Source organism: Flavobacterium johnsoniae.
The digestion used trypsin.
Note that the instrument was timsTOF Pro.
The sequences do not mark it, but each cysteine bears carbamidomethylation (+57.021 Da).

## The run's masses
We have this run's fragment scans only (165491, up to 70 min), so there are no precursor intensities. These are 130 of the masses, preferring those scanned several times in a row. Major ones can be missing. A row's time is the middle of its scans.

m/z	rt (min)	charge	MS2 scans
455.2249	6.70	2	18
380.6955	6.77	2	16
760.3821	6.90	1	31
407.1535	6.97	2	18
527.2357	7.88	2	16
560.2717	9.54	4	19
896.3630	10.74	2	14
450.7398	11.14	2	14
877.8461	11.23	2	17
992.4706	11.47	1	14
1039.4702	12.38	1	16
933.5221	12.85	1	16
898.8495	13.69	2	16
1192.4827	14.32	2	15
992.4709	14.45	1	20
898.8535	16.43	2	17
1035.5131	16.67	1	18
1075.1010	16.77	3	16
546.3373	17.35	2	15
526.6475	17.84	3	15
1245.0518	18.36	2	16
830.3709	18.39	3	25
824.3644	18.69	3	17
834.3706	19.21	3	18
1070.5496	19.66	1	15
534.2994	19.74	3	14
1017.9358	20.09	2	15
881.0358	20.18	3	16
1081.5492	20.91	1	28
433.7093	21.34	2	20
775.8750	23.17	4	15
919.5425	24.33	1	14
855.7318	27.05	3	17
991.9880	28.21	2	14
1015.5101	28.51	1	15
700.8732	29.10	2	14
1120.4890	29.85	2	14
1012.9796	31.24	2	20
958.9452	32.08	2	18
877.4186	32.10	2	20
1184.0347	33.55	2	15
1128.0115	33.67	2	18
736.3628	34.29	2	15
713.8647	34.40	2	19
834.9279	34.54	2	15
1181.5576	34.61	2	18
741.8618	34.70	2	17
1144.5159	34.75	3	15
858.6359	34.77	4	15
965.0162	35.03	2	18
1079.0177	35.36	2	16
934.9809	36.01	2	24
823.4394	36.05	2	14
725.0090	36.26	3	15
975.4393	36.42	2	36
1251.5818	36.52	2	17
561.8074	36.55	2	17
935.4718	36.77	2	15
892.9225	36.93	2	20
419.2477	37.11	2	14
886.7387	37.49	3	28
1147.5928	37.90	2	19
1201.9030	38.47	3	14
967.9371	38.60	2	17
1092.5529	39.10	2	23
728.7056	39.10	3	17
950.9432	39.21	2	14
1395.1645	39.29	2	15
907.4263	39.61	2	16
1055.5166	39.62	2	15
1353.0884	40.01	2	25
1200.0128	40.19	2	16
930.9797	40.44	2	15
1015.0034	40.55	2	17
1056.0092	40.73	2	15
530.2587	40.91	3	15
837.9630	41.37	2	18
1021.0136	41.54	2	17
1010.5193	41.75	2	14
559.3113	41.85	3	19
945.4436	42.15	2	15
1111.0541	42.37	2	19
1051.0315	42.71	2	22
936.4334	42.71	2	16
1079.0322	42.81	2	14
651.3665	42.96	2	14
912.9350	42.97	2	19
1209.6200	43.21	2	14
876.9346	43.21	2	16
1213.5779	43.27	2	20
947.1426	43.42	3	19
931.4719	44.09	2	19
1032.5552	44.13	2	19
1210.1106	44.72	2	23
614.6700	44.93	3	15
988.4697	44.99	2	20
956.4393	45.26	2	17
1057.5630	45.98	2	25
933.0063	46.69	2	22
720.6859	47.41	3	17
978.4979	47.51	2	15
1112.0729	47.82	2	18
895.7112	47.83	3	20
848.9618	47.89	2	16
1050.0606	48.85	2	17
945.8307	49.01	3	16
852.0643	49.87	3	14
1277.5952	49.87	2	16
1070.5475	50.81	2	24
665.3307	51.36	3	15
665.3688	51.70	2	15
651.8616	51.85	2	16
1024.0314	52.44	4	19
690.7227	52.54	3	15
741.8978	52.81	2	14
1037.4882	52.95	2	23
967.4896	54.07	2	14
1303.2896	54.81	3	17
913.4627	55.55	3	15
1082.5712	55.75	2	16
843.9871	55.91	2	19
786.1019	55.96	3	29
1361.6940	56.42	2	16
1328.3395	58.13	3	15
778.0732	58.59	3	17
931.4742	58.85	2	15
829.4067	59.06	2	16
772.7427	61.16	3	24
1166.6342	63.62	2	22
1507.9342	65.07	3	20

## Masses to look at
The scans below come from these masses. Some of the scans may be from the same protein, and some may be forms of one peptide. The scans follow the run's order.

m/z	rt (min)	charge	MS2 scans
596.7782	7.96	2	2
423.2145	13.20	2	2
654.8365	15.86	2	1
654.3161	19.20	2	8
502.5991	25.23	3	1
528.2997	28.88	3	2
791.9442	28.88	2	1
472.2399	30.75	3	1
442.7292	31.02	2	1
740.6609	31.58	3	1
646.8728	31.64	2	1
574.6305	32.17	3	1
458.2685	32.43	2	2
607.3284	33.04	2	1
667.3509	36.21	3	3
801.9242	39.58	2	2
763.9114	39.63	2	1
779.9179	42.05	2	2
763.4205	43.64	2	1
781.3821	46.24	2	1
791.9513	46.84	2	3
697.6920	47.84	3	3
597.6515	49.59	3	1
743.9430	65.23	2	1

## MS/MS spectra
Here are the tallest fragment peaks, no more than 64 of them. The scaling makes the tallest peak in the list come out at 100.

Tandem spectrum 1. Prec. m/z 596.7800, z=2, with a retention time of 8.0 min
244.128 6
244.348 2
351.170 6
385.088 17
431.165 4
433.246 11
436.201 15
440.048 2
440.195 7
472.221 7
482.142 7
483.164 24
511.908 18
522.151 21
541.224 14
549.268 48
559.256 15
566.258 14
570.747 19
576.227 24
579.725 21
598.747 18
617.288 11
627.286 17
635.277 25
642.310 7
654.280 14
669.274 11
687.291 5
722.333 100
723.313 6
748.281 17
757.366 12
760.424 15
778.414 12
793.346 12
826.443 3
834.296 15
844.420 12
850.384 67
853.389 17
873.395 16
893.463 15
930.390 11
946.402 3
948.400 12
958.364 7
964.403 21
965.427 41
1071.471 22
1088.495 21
Peptide matches:
* DLNQSQASSDK	high
Source protein: Membrane fusion protein, cobalt-zinc-cadmium efflux system (SAMN05444388_1254, A0A1M6Y228)
Assignments: 244.13: y2-H2O; 436.20: y4; 541.22: b5-NH3; 617.29: y6-H2O; 669.27: b6-NH3; 722.33: y7; 850.38: y8

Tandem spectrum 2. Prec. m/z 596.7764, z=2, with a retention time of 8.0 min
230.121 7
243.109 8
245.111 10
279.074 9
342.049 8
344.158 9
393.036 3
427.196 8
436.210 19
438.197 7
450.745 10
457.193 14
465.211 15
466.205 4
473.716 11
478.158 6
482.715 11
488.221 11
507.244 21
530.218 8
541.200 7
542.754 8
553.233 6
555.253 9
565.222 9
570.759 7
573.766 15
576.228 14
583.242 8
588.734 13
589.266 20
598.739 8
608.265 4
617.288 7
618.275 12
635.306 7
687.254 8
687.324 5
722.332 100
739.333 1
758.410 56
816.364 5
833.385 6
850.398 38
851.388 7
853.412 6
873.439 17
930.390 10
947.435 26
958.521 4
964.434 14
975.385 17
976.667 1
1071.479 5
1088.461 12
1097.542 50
The same precursor as scan 1 and at about the same time. Recurring here: that scan's y4, y7 and y8.
Peptide matches:
* DLNQSQASSDK	very high
Source protein: Membrane fusion protein, cobalt-zinc-cadmium efflux system (SAMN05444388_1254, A0A1M6Y228)
Assignments: 245.11: y2-NH3; 344.16: internal QSQ; 436.21: y4; 473.72: y9-H2O++; 482.72: y9++; 507.24: y5; 617.29: y6-H2O; 618.28: y6-NH3; 635.31: y6; 722.33: y7; 739.33: b7-H2O; 833.39: y8-NH3; 850.40: y8; 964.43: y9

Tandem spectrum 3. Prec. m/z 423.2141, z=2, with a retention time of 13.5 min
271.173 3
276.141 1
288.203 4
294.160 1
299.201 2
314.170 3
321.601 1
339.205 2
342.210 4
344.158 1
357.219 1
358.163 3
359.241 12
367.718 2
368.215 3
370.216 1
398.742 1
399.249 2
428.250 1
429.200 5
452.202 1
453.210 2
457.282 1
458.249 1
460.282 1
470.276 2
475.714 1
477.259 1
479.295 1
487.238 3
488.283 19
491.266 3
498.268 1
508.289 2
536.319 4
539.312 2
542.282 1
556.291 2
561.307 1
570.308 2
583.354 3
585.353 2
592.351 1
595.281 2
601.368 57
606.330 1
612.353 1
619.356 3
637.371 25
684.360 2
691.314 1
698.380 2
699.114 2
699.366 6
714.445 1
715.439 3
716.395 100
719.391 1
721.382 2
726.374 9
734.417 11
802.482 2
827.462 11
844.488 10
Peptide matches: no reliable match

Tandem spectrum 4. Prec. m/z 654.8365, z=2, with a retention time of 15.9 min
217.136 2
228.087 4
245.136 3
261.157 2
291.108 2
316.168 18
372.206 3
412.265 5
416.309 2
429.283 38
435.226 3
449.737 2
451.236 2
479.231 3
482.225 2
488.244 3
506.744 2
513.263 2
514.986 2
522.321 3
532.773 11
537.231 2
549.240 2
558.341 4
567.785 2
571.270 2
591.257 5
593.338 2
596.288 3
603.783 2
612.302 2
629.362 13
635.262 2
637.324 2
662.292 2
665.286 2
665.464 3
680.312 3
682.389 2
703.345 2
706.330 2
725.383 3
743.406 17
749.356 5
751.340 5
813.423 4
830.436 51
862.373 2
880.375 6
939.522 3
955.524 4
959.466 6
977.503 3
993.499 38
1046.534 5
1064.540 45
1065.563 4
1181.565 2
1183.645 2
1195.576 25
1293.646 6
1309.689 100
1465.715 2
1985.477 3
Peptide matches:
* LMAYSNAEPGKK	very high
Source protein: Membrane fusion protein, cobalt-zinc-cadmium efflux system (SAMN05444388_1254, A0A1M6Y228)
Assignments: 217.14: a2; 245.14: b2; 316.17: b3; 372.21: y7++; 429.28: y4; 451.24: a4; 479.23: b4; 488.24: y9-H2O++; 532.77: y10++; 629.36: y6; 662.29: b6-H2O; 680.31: b6; 743.41: y7; 751.34: b7; 830.44: y8; 862.37: b8-H2O; 880.38: b8; 993.50: y9; 1046.53: y10-H2O; 1064.54: y10; 1195.58: y11

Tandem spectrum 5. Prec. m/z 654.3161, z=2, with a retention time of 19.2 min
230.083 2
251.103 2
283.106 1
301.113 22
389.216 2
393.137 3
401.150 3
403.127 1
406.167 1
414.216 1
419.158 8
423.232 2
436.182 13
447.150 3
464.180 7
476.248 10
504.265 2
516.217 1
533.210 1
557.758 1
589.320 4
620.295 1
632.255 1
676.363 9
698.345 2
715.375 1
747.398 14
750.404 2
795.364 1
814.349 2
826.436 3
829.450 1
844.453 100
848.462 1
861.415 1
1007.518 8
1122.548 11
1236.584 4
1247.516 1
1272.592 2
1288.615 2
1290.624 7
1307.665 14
Peptide matches:
* ANDYPASLSGGQK	very high
Source protein: ABC transporter, ATPase subunit (Fjoh_3986, A5FCR6)
Assignments: 283.11: b3-H2O; 301.11: b3; 389.22: y4; 414.22: y9-NH3++; 436.18: a4; 447.15: b4-NH3; 464.18: b4; 476.25: y5; 504.27: y10++; 589.32: y6; 632.26: b6; 676.36: y7; 747.40: y8; 826.44: y9-H2O; 844.45: y9; 1007.52: y10; 1122.55: y11; 1236.58: y12

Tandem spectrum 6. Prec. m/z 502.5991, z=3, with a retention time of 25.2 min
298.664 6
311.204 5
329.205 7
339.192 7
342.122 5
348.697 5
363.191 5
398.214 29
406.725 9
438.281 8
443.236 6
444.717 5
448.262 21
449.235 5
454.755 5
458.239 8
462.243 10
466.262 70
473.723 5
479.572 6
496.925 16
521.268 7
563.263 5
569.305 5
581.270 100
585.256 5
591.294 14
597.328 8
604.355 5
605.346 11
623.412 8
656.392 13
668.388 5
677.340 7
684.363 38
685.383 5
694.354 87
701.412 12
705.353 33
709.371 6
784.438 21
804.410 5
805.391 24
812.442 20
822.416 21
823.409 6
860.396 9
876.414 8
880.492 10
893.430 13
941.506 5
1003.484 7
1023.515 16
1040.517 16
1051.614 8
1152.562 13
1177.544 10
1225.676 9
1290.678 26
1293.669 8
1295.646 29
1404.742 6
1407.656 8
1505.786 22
Peptide matches:
* SKLHFAQLDYQR	very high
Source protein: Membrane fusion protein, cobalt-zinc-cadmium efflux system (SAMN05444388_1254, A0A1M6Y228)
Assignments: 298.66: b5-NH3++; 398.21: b7-NH3++; 406.73: b7++; 454.76: b8-NH3++; 496.93: prec-NH3+++; 563.26: y4-H2O; 581.27: y4; 694.35: y5; 804.41: y6-H2O; 805.39: y6-NH3; 812.44: b7; 822.42: y6; 876.41: y7-NH3; 1040.52: y8; 1505.79: prec

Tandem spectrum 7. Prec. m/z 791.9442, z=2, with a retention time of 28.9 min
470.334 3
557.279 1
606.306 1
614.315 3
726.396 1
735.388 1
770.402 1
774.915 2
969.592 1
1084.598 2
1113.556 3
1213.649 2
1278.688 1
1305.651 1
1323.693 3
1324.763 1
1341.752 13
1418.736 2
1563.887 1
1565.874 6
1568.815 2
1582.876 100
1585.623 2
Peptide matches:
* LQKEDNGTLNPLLK	very high
Source protein: ABC transporter, ATPase subunit (Fjoh_3986, A5FCR6)
Assignments: 470.33: y4; 557.28: b10++; 614.32: b5; 726.40: y13-H2O++; 735.39: y13++; 969.59: y9; 1084.60: y10; 1113.56: b10; 1213.65: y11; 1323.69: b12; 1341.75: y12; 1418.74: b13-H2O; 1582.88: prec

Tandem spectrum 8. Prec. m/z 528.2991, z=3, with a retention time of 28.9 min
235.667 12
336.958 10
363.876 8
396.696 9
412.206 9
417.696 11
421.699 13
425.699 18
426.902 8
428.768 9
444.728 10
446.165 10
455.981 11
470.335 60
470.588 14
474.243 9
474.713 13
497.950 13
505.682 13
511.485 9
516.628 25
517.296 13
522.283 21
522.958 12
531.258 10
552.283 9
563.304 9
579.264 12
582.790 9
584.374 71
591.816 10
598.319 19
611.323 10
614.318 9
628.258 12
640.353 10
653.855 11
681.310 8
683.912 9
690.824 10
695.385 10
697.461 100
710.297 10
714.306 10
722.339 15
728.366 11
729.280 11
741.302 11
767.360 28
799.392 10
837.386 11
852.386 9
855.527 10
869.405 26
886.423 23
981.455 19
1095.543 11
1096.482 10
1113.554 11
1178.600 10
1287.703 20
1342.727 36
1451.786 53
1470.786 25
The same neutral mass as scan 7, in a different charge state and at about the same time. Recurring here: that scan's b5, b10 and y4.
Peptide matches:
* LQKEDNGTLNPLLK	high
Source protein: ABC transporter, ATPase subunit (Fjoh_3986, A5FCR6)
Assignments: 235.67: y4++; 470.34: y4; 584.37: y5; 598.32: y11-H2O++; 614.32: b5; 697.46: y6; 728.37: b6; 767.36: b7-H2O; 855.53: y8; 869.41: b8-NH3; 886.42: b8; 1095.54: b10-H2O; 1113.55: b10; 1451.79: y13-H2O

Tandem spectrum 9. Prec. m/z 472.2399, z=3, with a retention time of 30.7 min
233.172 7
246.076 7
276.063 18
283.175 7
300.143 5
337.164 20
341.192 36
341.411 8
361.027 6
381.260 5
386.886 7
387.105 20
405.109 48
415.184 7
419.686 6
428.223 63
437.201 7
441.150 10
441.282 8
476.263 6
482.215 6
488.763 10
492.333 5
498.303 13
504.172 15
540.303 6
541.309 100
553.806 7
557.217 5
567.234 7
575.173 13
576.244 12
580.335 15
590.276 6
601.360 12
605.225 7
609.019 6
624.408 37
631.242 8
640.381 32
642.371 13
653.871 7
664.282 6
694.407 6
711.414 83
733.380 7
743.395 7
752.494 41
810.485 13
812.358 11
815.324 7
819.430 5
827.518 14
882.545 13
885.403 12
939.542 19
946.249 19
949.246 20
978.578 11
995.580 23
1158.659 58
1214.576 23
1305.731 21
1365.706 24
Peptide matches:
* SICDEVAVISHGK	very high
Source protein: ABC transporter, ATPase subunit (Fjoh_3986, A5FCR6)
Assignments: 341.19: y3; 405.11: internal CDE; 415.18: internal DEVA; 428.22: y4; 504.17: internal CDEV; 541.31: y5; 605.23: b5; 640.38: y6; 711.41: y7; 810.49: y8; 939.54: y9; 1214.58: y11

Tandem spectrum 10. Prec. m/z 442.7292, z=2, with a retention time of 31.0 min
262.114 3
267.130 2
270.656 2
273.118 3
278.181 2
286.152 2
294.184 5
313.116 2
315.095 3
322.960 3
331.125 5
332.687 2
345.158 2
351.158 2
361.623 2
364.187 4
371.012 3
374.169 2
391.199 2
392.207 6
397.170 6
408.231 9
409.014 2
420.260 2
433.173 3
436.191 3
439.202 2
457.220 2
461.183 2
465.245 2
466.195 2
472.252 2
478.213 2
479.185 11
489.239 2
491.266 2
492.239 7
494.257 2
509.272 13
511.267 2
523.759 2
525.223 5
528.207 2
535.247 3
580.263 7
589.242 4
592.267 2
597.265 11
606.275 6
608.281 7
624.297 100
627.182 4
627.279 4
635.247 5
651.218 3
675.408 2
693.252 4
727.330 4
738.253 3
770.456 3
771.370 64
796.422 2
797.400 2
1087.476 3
Peptide matches:
* LFDTNFK	high
Source protein: ABC transporter, ATPase subunit (Fjoh_3986, A5FCR6)
Assignments: 294.18: y2; 313.12: internal DTN-H2O; 331.13: internal DTN; 391.20: y3-NH3; 408.23: y3; 491.27: y4-H2O; 492.24: y4-NH3; 509.27: y4; 624.30: y5; 771.37: y6

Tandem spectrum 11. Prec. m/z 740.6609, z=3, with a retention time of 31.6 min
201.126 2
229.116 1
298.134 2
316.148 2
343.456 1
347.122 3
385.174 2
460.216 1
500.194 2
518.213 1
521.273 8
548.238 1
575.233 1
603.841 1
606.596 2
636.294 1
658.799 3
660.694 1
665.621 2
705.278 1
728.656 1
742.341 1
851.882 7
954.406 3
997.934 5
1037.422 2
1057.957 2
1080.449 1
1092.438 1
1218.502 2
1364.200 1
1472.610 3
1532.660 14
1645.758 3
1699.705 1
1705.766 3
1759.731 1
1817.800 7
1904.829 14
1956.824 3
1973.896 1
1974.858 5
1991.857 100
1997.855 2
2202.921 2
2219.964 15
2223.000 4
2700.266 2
Peptide matches:
* DISSDGISEVHCHFDPYNK	very high
Source protein: Membrane fusion protein, cobalt-zinc-cadmium efflux system (SAMN05444388_1254, A0A1M6Y228)
Assignments: 201.13: a2; 229.12: b2; 298.13: b3-H2O; 316.15: b3; 347.12: internal SSDG; 385.17: b4-H2O; 500.19: b5-H2O; 518.21: b5; 521.27: y4; 575.23: b6; 636.29: y5; 658.80: y10++; 851.88: y14++; 1037.42: b18++; 1080.45: y8; 1532.66: y12; 1645.76: y13; 1699.71: b15; 1817.80: y15; 1904.83: y16; 1974.86: y17-NH3; 1991.86: y17; 2219.96: prec

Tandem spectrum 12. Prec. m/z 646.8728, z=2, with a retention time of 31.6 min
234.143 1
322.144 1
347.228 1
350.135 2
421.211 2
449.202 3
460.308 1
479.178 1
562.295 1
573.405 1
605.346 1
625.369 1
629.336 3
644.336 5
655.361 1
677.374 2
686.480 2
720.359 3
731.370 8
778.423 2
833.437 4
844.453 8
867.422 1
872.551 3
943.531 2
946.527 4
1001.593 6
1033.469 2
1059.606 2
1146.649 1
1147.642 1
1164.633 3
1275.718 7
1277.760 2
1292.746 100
Peptide matches:
* KYEGEIILISK	very high
Source protein: Membrane fusion protein, cobalt-zinc-cadmium efflux system (SAMN05444388_1254, A0A1M6Y228)
Assignments: 234.14: y2; 347.23: y3; 421.21: b3; 460.31: y4; 573.41: y5; 686.48: y6; 720.36: b6; 833.44: b7; 872.55: y8; 946.53: b8; 1001.59: y9; 1059.61: b9; 1146.65: b10; 1147.64: y10-NH3; 1164.63: y10; 1292.75: prec

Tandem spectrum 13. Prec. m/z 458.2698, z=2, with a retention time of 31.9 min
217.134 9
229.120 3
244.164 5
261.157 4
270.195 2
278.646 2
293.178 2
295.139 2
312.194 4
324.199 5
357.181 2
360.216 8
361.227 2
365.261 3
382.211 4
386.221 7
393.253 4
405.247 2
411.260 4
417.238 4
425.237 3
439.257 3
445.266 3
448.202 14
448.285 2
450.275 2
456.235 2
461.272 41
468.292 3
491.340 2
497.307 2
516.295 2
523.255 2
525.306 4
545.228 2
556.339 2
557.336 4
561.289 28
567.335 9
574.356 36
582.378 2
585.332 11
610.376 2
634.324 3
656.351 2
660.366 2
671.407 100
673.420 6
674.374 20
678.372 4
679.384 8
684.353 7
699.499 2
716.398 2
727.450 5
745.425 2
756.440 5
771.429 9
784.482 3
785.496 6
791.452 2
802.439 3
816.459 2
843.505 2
Peptide matches:
* MLPITVGGK	high
Source protein: Membrane fusion protein, cobalt-zinc-cadmium efflux system (SAMN05444388_1254, A0A1M6Y228)
Assignments: 217.13: a2; 261.16: y3; 312.19: internal PIT; 411.26: internal PITV; 461.27: y5; 525.31: internal PITVGG; 556.34: y6-H2O; 557.34: y6-NH3; 574.36: y6; 671.41: y7; 784.48: y8

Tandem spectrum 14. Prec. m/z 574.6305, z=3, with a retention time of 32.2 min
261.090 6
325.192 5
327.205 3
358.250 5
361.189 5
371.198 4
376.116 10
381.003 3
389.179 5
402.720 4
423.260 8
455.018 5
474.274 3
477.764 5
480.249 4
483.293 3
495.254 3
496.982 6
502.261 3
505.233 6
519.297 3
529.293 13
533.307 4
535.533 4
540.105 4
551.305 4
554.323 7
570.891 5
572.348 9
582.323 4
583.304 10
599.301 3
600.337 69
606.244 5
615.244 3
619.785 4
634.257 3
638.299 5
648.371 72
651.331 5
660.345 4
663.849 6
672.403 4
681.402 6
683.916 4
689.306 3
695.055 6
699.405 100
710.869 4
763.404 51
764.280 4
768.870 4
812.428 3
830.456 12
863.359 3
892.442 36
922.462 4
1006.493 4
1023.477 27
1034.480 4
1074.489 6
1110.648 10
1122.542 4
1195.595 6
Peptide matches:
* KGETIAVMEDPQYIK	very high
Source protein: Membrane fusion protein, cobalt-zinc-cadmium efflux system (SAMN05444388_1254, A0A1M6Y228)
Assignments: 261.09: internal ME; 376.12: internal MED; 389.18: internal PQY; 423.26: y3; 480.25: b9++; 529.29: b5; 533.31: y4-H2O; 582.32: b6-H2O; 583.30: b6-NH3; 600.34: b6; 648.37: y5; 681.40: b7-H2O; 699.41: b7; 763.40: y6; 768.87: y13++; 812.43: b8-H2O; 830.46: b8; 892.44: y7; 1023.48: y8; 1122.54: y9

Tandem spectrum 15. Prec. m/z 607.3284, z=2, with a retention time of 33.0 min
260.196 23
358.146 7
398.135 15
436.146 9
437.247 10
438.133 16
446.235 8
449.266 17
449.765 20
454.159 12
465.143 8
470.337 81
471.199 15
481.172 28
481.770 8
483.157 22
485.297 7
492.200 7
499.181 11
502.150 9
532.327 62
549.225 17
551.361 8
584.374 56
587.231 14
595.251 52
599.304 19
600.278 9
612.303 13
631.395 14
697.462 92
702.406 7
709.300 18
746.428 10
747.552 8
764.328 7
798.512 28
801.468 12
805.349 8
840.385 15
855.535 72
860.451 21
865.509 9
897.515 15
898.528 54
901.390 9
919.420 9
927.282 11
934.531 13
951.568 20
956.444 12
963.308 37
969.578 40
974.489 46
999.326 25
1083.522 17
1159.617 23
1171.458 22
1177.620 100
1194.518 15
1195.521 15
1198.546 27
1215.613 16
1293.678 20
Against scan 8, the neutral mass is about 369.23 Da lighter. The peaks in common include scan 8's y4, y5, y6 and y8.
Peptide matches:
* EDNGTLNPLLK	very high
Source protein: ABC transporter, ATPase subunit (Fjoh_3986, A5FCR6)
Assignments: 260.20: y2; 398.14: b4-H2O; 470.34: y4; 485.30: y9++; 499.18: b5-H2O; 584.37: y5; 697.46: y6; 798.51: y7; 855.54: y8; 951.57: y9-H2O; 969.58: y9

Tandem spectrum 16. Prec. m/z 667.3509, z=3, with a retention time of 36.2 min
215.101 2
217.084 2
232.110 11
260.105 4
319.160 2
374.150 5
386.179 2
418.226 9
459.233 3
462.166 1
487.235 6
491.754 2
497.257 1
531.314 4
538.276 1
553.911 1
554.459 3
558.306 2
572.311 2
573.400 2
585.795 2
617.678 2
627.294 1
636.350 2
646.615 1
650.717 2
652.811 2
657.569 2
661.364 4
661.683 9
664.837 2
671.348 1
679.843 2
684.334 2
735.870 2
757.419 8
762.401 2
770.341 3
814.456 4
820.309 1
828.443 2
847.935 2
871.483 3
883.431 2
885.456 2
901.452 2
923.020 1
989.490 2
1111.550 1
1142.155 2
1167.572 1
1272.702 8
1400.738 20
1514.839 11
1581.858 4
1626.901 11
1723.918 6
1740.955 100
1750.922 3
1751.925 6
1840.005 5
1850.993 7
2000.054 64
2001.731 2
Peptide matches:
* CVNLLERPTSGEIIVDGK	very high
Source protein: ABC transporter, ATPase subunit (Fjoh_3986, A5FCR6)
Assignments: 215.10: internal VD; 232.11: a2; 260.11: b2; 319.16: y3; 374.15: b3; 418.23: y4; 487.24: b4; 491.75: b8++; 531.31: y5; 558.31: y11++; 585.80: b10++; 636.35: y12++; 661.68: prec-NH3+++; 757.42: y14++; 885.46: b7; 1400.74: y13; 1626.90: y15; 1723.92: y16-NH3; 1740.96: y16; 1840.01: y17; 2000.05: prec

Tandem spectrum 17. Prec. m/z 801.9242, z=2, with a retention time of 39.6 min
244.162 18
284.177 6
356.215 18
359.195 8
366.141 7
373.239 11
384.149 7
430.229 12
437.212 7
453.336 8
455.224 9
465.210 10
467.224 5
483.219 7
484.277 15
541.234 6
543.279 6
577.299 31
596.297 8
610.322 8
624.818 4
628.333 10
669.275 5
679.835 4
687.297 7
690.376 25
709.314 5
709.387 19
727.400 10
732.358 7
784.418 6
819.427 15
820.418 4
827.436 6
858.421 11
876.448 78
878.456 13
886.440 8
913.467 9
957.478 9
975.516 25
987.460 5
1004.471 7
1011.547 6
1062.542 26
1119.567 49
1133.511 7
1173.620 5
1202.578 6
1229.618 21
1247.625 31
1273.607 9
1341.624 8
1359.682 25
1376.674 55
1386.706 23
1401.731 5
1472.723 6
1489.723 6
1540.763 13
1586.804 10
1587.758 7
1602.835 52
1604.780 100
Peptide matches:
* LIEQGSVGEIFADPK	very high
Source protein: ABC transporter, ATPase subunit (Fjoh_3986, A5FCR6)
Assignments: 244.16: y2; 356.22: b3; 359.20: y3; 430.23: y4; 484.28: b4; 577.30: y5; 610.32: b6-H2O; 628.33: b6; 679.84: y13-H2O++; 690.38: y6; 709.39: b7-H2O; 727.40: b7; 784.42: b8; 819.43: y7; 876.45: y8; 913.47: b9; 975.52: y9; 1062.54: y10; 1119.57: y11; 1173.62: b11; 1229.62: y12-H2O; 1247.63: y12; 1359.68: b13; 1376.67: y13; 1472.72: y14-NH3; 1602.84: prec

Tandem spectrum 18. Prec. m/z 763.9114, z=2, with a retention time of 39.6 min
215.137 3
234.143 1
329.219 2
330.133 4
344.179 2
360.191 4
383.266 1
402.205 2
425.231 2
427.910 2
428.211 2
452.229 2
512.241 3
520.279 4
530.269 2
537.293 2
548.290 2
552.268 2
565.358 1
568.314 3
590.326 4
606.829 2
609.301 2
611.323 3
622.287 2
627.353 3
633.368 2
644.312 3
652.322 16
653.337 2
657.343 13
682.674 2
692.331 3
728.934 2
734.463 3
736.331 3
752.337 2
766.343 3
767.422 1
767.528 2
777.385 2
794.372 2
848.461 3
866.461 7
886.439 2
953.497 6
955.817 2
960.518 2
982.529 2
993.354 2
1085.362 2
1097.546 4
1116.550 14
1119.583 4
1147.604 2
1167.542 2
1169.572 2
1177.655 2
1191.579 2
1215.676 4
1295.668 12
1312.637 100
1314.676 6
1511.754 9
Peptide matches:
* TIPVYSTIN(deam)GFVSK	high
Source protein: Membrane fusion protein, cobalt-zinc-cadmium efflux system (SAMN05444388_1254, A0A1M6Y228)
Assignments: 215.14: b2; 234.14: y2; 360.19: internal PVY; 520.28: y5-NH3; 537.29: y5; 652.32: y6; 848.46: y8-H2O; 866.46: y8; 953.50: y9; 1116.55: y10; 1295.67: y12-NH3

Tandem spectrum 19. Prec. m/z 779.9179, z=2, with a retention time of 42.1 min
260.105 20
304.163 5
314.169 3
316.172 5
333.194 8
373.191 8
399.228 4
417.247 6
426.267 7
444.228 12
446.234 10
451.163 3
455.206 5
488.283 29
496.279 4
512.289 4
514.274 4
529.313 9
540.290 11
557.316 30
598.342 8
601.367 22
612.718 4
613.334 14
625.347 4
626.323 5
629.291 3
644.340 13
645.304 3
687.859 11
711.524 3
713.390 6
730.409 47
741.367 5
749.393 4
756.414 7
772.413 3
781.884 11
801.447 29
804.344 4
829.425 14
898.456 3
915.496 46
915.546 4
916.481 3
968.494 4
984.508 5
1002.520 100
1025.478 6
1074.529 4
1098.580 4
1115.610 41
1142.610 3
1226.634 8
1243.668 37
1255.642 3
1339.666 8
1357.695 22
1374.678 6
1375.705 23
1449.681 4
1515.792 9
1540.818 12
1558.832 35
Peptide matches:
* ALMQLSNAELAIER	very high
Source protein: ABC transporter, ATPase subunit (Fjoh_3986, A5FCR6)
Assignments: 260.11: internal MQ; 304.16: y2; 314.17: internal AEL; 316.17: b3; 373.19: internal LMQ; 417.25: y3; 444.23: b4; 488.28: y4; 540.29: b5-NH3; 557.32: b5; 601.37: y5; 613.33: y11-H2O++; 644.34: b6; 687.86: y12++; 713.39: y6-NH3; 730.41: y6; 741.37: b7-NH3; 801.45: y7; 829.43: b8; 898.46: y8-NH3; 915.50: y8; 984.51: y9-H2O; 1002.52: y9; 1098.58: y10-NH3; 1115.61: y10; 1226.63: y11-NH3; 1243.67: y11; 1357.70: y12-NH3; 1558.83: prec

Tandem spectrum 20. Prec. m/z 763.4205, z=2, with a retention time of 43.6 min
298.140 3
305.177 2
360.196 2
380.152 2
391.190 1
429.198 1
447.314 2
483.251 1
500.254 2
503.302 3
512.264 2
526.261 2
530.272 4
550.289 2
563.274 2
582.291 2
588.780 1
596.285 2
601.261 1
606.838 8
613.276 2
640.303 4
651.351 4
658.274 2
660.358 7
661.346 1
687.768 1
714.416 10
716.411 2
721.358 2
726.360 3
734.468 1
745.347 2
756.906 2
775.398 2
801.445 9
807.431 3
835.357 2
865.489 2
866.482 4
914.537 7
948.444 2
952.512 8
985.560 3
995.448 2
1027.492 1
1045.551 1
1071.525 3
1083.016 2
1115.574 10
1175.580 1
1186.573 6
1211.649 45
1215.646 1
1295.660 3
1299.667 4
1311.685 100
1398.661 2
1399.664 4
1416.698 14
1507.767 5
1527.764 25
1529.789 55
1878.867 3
Compared with scan 18, the neutral mass is about 0.98 Da lighter. Shifted by that mass: scan 18's y6 to 651.35, y8 to 865.49, y9 to 952.51, y10 to 1115.57.
Peptide matches:
* TIPVYSTINGFVSK	high
Source protein: Membrane fusion protein, cobalt-zinc-cadmium efflux system (SAMN05444388_1254, A0A1M6Y228)
Assignments: 651.35: y6; 661.35: b6; 865.49: y8; 952.51: y9; 1115.57: y10; 1311.69: y12

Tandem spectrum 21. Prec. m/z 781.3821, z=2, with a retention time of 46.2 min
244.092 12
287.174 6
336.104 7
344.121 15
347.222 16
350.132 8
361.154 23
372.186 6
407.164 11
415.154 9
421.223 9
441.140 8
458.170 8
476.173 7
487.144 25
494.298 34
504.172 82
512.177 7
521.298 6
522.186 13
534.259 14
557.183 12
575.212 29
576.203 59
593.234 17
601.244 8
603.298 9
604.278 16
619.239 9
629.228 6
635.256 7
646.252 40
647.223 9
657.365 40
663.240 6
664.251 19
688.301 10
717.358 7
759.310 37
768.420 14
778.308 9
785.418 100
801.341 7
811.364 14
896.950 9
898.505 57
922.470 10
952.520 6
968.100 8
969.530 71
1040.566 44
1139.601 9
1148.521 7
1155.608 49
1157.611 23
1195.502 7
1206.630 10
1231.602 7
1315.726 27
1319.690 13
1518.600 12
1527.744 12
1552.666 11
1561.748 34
Peptide matches:
* ENYDAAIQYFISK	very high
Source protein: ABC transporter, ATPase subunit (Fjoh_3986, A5FCR6)
Assignments: 244.09: b2; 347.22: y3; 350.13: internal YDA; 407.16: b3; 494.30: y4; 504.17: b4-H2O; 522.19: b4; 575.21: b5-H2O; 576.20: b5-NH3; 646.25: b6-H2O; 647.22: b6-NH3; 657.37: y5; 664.25: b6; 785.42: y6; 898.51: y7; 952.52: y8-NH3; 969.53: y8; 1040.57: y9; 1155.61: y10; 1561.75: prec

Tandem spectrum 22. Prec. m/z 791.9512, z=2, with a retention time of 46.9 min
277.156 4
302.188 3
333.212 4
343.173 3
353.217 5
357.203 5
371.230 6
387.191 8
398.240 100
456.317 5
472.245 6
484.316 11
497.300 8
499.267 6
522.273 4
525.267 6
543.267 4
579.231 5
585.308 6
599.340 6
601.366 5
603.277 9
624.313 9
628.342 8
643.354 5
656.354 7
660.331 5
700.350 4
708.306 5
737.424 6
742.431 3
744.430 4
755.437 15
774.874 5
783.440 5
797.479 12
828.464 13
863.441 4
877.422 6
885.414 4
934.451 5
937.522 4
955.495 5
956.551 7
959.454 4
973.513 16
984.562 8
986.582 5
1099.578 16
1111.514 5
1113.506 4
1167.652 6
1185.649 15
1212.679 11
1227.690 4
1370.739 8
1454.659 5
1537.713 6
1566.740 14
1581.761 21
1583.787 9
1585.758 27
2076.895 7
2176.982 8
Peptide matches:
* IVSALDGVSLMVPPGK	very high
Source protein: ABC transporter, ATPase subunit (Fjoh_3986, A5FCR6)
Assignments: 353.22: b4-H2O; 371.23: b4; 398.24: y4; 456.32: a5; 484.32: b5; 497.30: y5; 599.34: b6; 628.34: y6; 656.35: b7; 737.42: b8-H2O; 755.44: b8; 783.44: prec-NH3++; 828.46: y8; 937.52: b10-H2O; 984.56: y10; 1099.58: y11; 1167.65: b12-H2O; 1185.65: b12; 1212.68: y12; 1370.74: y14

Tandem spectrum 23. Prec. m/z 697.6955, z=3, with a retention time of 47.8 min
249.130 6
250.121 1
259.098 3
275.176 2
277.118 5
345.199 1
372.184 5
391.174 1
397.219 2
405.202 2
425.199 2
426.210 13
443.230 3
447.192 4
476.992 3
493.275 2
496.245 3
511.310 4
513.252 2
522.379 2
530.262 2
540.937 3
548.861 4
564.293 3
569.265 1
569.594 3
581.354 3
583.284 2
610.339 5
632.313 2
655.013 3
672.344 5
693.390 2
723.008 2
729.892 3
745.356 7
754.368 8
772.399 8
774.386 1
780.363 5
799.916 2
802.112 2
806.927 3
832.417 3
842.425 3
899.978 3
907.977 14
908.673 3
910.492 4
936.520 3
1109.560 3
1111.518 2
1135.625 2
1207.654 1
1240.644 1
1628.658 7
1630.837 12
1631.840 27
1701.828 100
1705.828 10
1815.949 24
Peptide matches:
* EFIASSLHLEIPSVYEEK	very high
Source protein: ABC transporter, ATPase subunit (Fjoh_3986, A5FCR6)
Assignments: 277.12: b2; 405.20: y3; 426.21: y7++; 443.23: b8++; 493.28: internal LHLE; 530.26: b5-H2O; 564.29: b10++; 672.34: y11++; 754.37: y6; 772.40: y13++; 806.93: y14-H2O++; 842.43: y15-H2O++; 907.98: y16++; 1109.56: b10-H2O; 1240.64: b11; 1630.84: y14; 1815.95: b16

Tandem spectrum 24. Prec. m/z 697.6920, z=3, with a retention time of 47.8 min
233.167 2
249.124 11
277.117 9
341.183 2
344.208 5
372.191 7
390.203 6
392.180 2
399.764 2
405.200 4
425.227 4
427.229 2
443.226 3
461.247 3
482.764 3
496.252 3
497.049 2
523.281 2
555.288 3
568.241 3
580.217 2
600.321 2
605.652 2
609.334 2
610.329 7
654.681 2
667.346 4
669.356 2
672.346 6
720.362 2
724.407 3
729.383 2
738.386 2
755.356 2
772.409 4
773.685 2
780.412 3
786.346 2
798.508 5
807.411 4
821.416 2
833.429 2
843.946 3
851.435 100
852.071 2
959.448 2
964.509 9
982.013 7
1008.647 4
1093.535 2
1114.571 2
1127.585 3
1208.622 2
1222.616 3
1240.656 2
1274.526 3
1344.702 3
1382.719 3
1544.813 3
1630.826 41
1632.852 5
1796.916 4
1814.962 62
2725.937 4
Same precursor as scan 23 and at about the same time. The peaks in common include scan 23's b2, b8++, b11, y3, y11++, y13++ and y14.
Peptide matches:
* EFIASSLHLEIPSVYEEK	very high
Source protein: ABC transporter, ATPase subunit (Fjoh_3986, A5FCR6)
Assignments: 249.12: a2; 277.12: b2; 372.19: b3-H2O; 390.20: b3; 392.18: internal VYE; 405.20: y3; 443.23: b8++; 461.25: b4; 555.29: b10-H2O++; 654.68: y17+++; 669.36: b12++; 672.35: y11++; 720.36: y12-NH3++; 772.41: y13++; 807.41: y14-NH3++; 843.95: b15++; 851.44: y15++; 964.51: y8; 1093.54: y9; 1127.59: b10; 1240.66: b11; 1630.83: y14; 1796.92: y16-H2O; 1814.96: y16

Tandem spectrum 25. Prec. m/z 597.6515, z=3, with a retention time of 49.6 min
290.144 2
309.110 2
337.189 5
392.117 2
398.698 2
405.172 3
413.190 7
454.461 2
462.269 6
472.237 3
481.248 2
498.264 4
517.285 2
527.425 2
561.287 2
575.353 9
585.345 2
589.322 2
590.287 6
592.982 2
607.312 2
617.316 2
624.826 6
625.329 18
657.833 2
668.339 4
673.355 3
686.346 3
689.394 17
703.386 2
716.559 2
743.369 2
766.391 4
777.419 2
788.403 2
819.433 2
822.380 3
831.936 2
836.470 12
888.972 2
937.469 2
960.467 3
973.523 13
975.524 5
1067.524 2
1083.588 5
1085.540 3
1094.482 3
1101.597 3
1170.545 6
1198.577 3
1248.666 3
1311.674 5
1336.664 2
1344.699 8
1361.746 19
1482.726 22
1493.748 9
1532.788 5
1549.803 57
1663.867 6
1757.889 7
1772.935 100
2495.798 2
Peptide matches:
* QIGMIFQHFNLLSSR	very high
Source protein: ABC transporter, ATPase subunit (Fjoh_3986, A5FCR6)
Assignments: 413.19: b4-NH3; 462.27: y4; 498.26: y12+++; 575.35: y5; 624.83: y10++; 689.39: y6; 766.39: y13-H2O++; 819.43: y7-NH3; 831.94: y14++; 836.47: y7; 937.47: b8-H2O; 973.52: y8; 1083.59: y9-H2O; 1085.54: b9-NH3; 1101.60: y9; 1198.58: b10-H2O; 1248.67: y10; 1311.67: b11-H2O; 1344.70: y11-NH3; 1361.75: y11; 1532.79: y13-NH3; 1549.80: y13

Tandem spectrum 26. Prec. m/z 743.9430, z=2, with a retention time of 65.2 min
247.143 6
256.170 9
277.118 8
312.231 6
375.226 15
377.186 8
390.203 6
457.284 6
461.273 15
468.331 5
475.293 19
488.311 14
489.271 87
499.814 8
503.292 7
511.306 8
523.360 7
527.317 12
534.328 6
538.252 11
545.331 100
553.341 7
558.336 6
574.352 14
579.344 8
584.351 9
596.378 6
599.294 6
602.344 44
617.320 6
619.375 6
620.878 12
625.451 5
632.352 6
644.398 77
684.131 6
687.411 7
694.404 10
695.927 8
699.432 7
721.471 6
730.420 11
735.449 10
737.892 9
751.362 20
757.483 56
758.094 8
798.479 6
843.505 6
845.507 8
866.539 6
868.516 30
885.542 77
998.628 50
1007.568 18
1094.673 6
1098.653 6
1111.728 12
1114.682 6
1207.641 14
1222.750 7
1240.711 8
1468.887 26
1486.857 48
Peptide matches:
* VFELLQLVGLVEK	very high
Source protein: ABC transporter, ATPase subunit (Fjoh_3986, A5FCR6)
Assignments: 247.14: b2; 277.12: internal FE; 375.23: y3; 390.20: internal FEL; 461.27: a4; 488.31: y4; 489.27: b4; 499.81: y9++; 527.32: y5-H2O; 545.33: y5; 584.35: b5-H2O; 602.34: b5; 620.88: y11++; 644.40: y6; 694.40: y12++; 730.42: b6; 735.45: prec-NH3++; 757.48: y7; 843.51: b7; 868.52: y8-NH3; 885.54: y8; 998.63: y9; 1094.67: b10-H2O; 1111.73: y10; 1222.75: y11-H2O

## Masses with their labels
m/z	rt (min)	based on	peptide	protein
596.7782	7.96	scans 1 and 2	DLNQSQASSDK	Membrane fusion protein, cobalt-zinc-cadmium efflux system (A0A1M6Y228)
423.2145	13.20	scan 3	unknown	-
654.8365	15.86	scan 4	LMAYSNAEPGKK	Membrane fusion protein, cobalt-zinc-cadmium efflux system (A0A1M6Y228)
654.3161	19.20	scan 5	ANDYPASLSGGQK	ABC transporter, ATPase subunit (A5FCR6)
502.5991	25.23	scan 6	SKLHFAQLDYQR	Membrane fusion protein, cobalt-zinc-cadmium efflux system (A0A1M6Y228)
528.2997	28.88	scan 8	LQKEDNGTLNPLLK	ABC transporter, ATPase subunit (A5FCR6)
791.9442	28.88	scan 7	LQKEDNGTLNPLLK	ABC transporter, ATPase subunit (A5FCR6)
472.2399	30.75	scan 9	SICDEVAVISHGK	ABC transporter, ATPase subunit (A5FCR6)
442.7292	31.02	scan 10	LFDTNFK	ABC transporter, ATPase subunit (A5FCR6)
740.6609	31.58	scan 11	DISSDGISEVHCHFDPYNK	Membrane fusion protein, cobalt-zinc-cadmium efflux system (A0A1M6Y228)
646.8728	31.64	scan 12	KYEGEIILISK	Membrane fusion protein, cobalt-zinc-cadmium efflux system (A0A1M6Y228)
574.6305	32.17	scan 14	KGETIAVMEDPQYIK	Membrane fusion protein, cobalt-zinc-cadmium efflux system (A0A1M6Y228)
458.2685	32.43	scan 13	MLPITVGGK	Membrane fusion protein, cobalt-zinc-cadmium efflux system (A0A1M6Y228)
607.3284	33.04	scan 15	EDNGTLNPLLK	ABC transporter, ATPase subunit (A5FCR6)
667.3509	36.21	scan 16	CVNLLERPTSGEIIVDGK	ABC transporter, ATPase subunit (A5FCR6)
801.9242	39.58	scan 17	LIEQGSVGEIFADPK	ABC transporter, ATPase subunit (A5FCR6)
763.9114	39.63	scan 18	TIPVYSTIN(deam)GFVSK	Membrane fusion protein, cobalt-zinc-cadmium efflux system (A0A1M6Y228)
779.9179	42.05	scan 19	ALMQLSNAELAIER	ABC transporter, ATPase subunit (A5FCR6)
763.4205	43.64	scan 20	TIPVYSTINGFVSK	Membrane fusion protein, cobalt-zinc-cadmium efflux system (A0A1M6Y228)
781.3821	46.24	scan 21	ENYDAAIQYFISK	ABC transporter, ATPase subunit (A5FCR6)
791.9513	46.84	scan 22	IVSALDGVSLMVPPGK	ABC transporter, ATPase subunit (A5FCR6)
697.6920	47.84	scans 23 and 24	EFIASSLHLEIPSVYEEK	ABC transporter, ATPase subunit (A5FCR6)
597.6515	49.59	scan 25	QIGMIFQHFNLLSSR	ABC transporter, ATPase subunit (A5FCR6)
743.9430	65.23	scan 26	VFELLQLVGLVEK	ABC transporter, ATPase subunit (A5FCR6)

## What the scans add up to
- Scans 1, 2, 4, 6, 11, 12, 13, 14, 18 and 20: 8 peptides of Membrane fusion protein, cobalt-zinc-cadmium efflux system (SAMN05444388_1254, A0A1M6Y228). These scans cover residues 111-125, 135-146, 149-159, 200-213, 257-297 and 344-352 of its 389 residues.
- Scans 5, 7, 8, 9, 10, 15, 16, 17, 19, 21, 22, 23, 24, 25 and 26: 13 peptides of ABC transporter, ATPase subunit (Fjoh_3986, A5FCR6). These scans cover residues 17-32, 50-81, 83-97, 121-146, 206-233, 239-270, 289-295 and 321-333 of its 343 residues.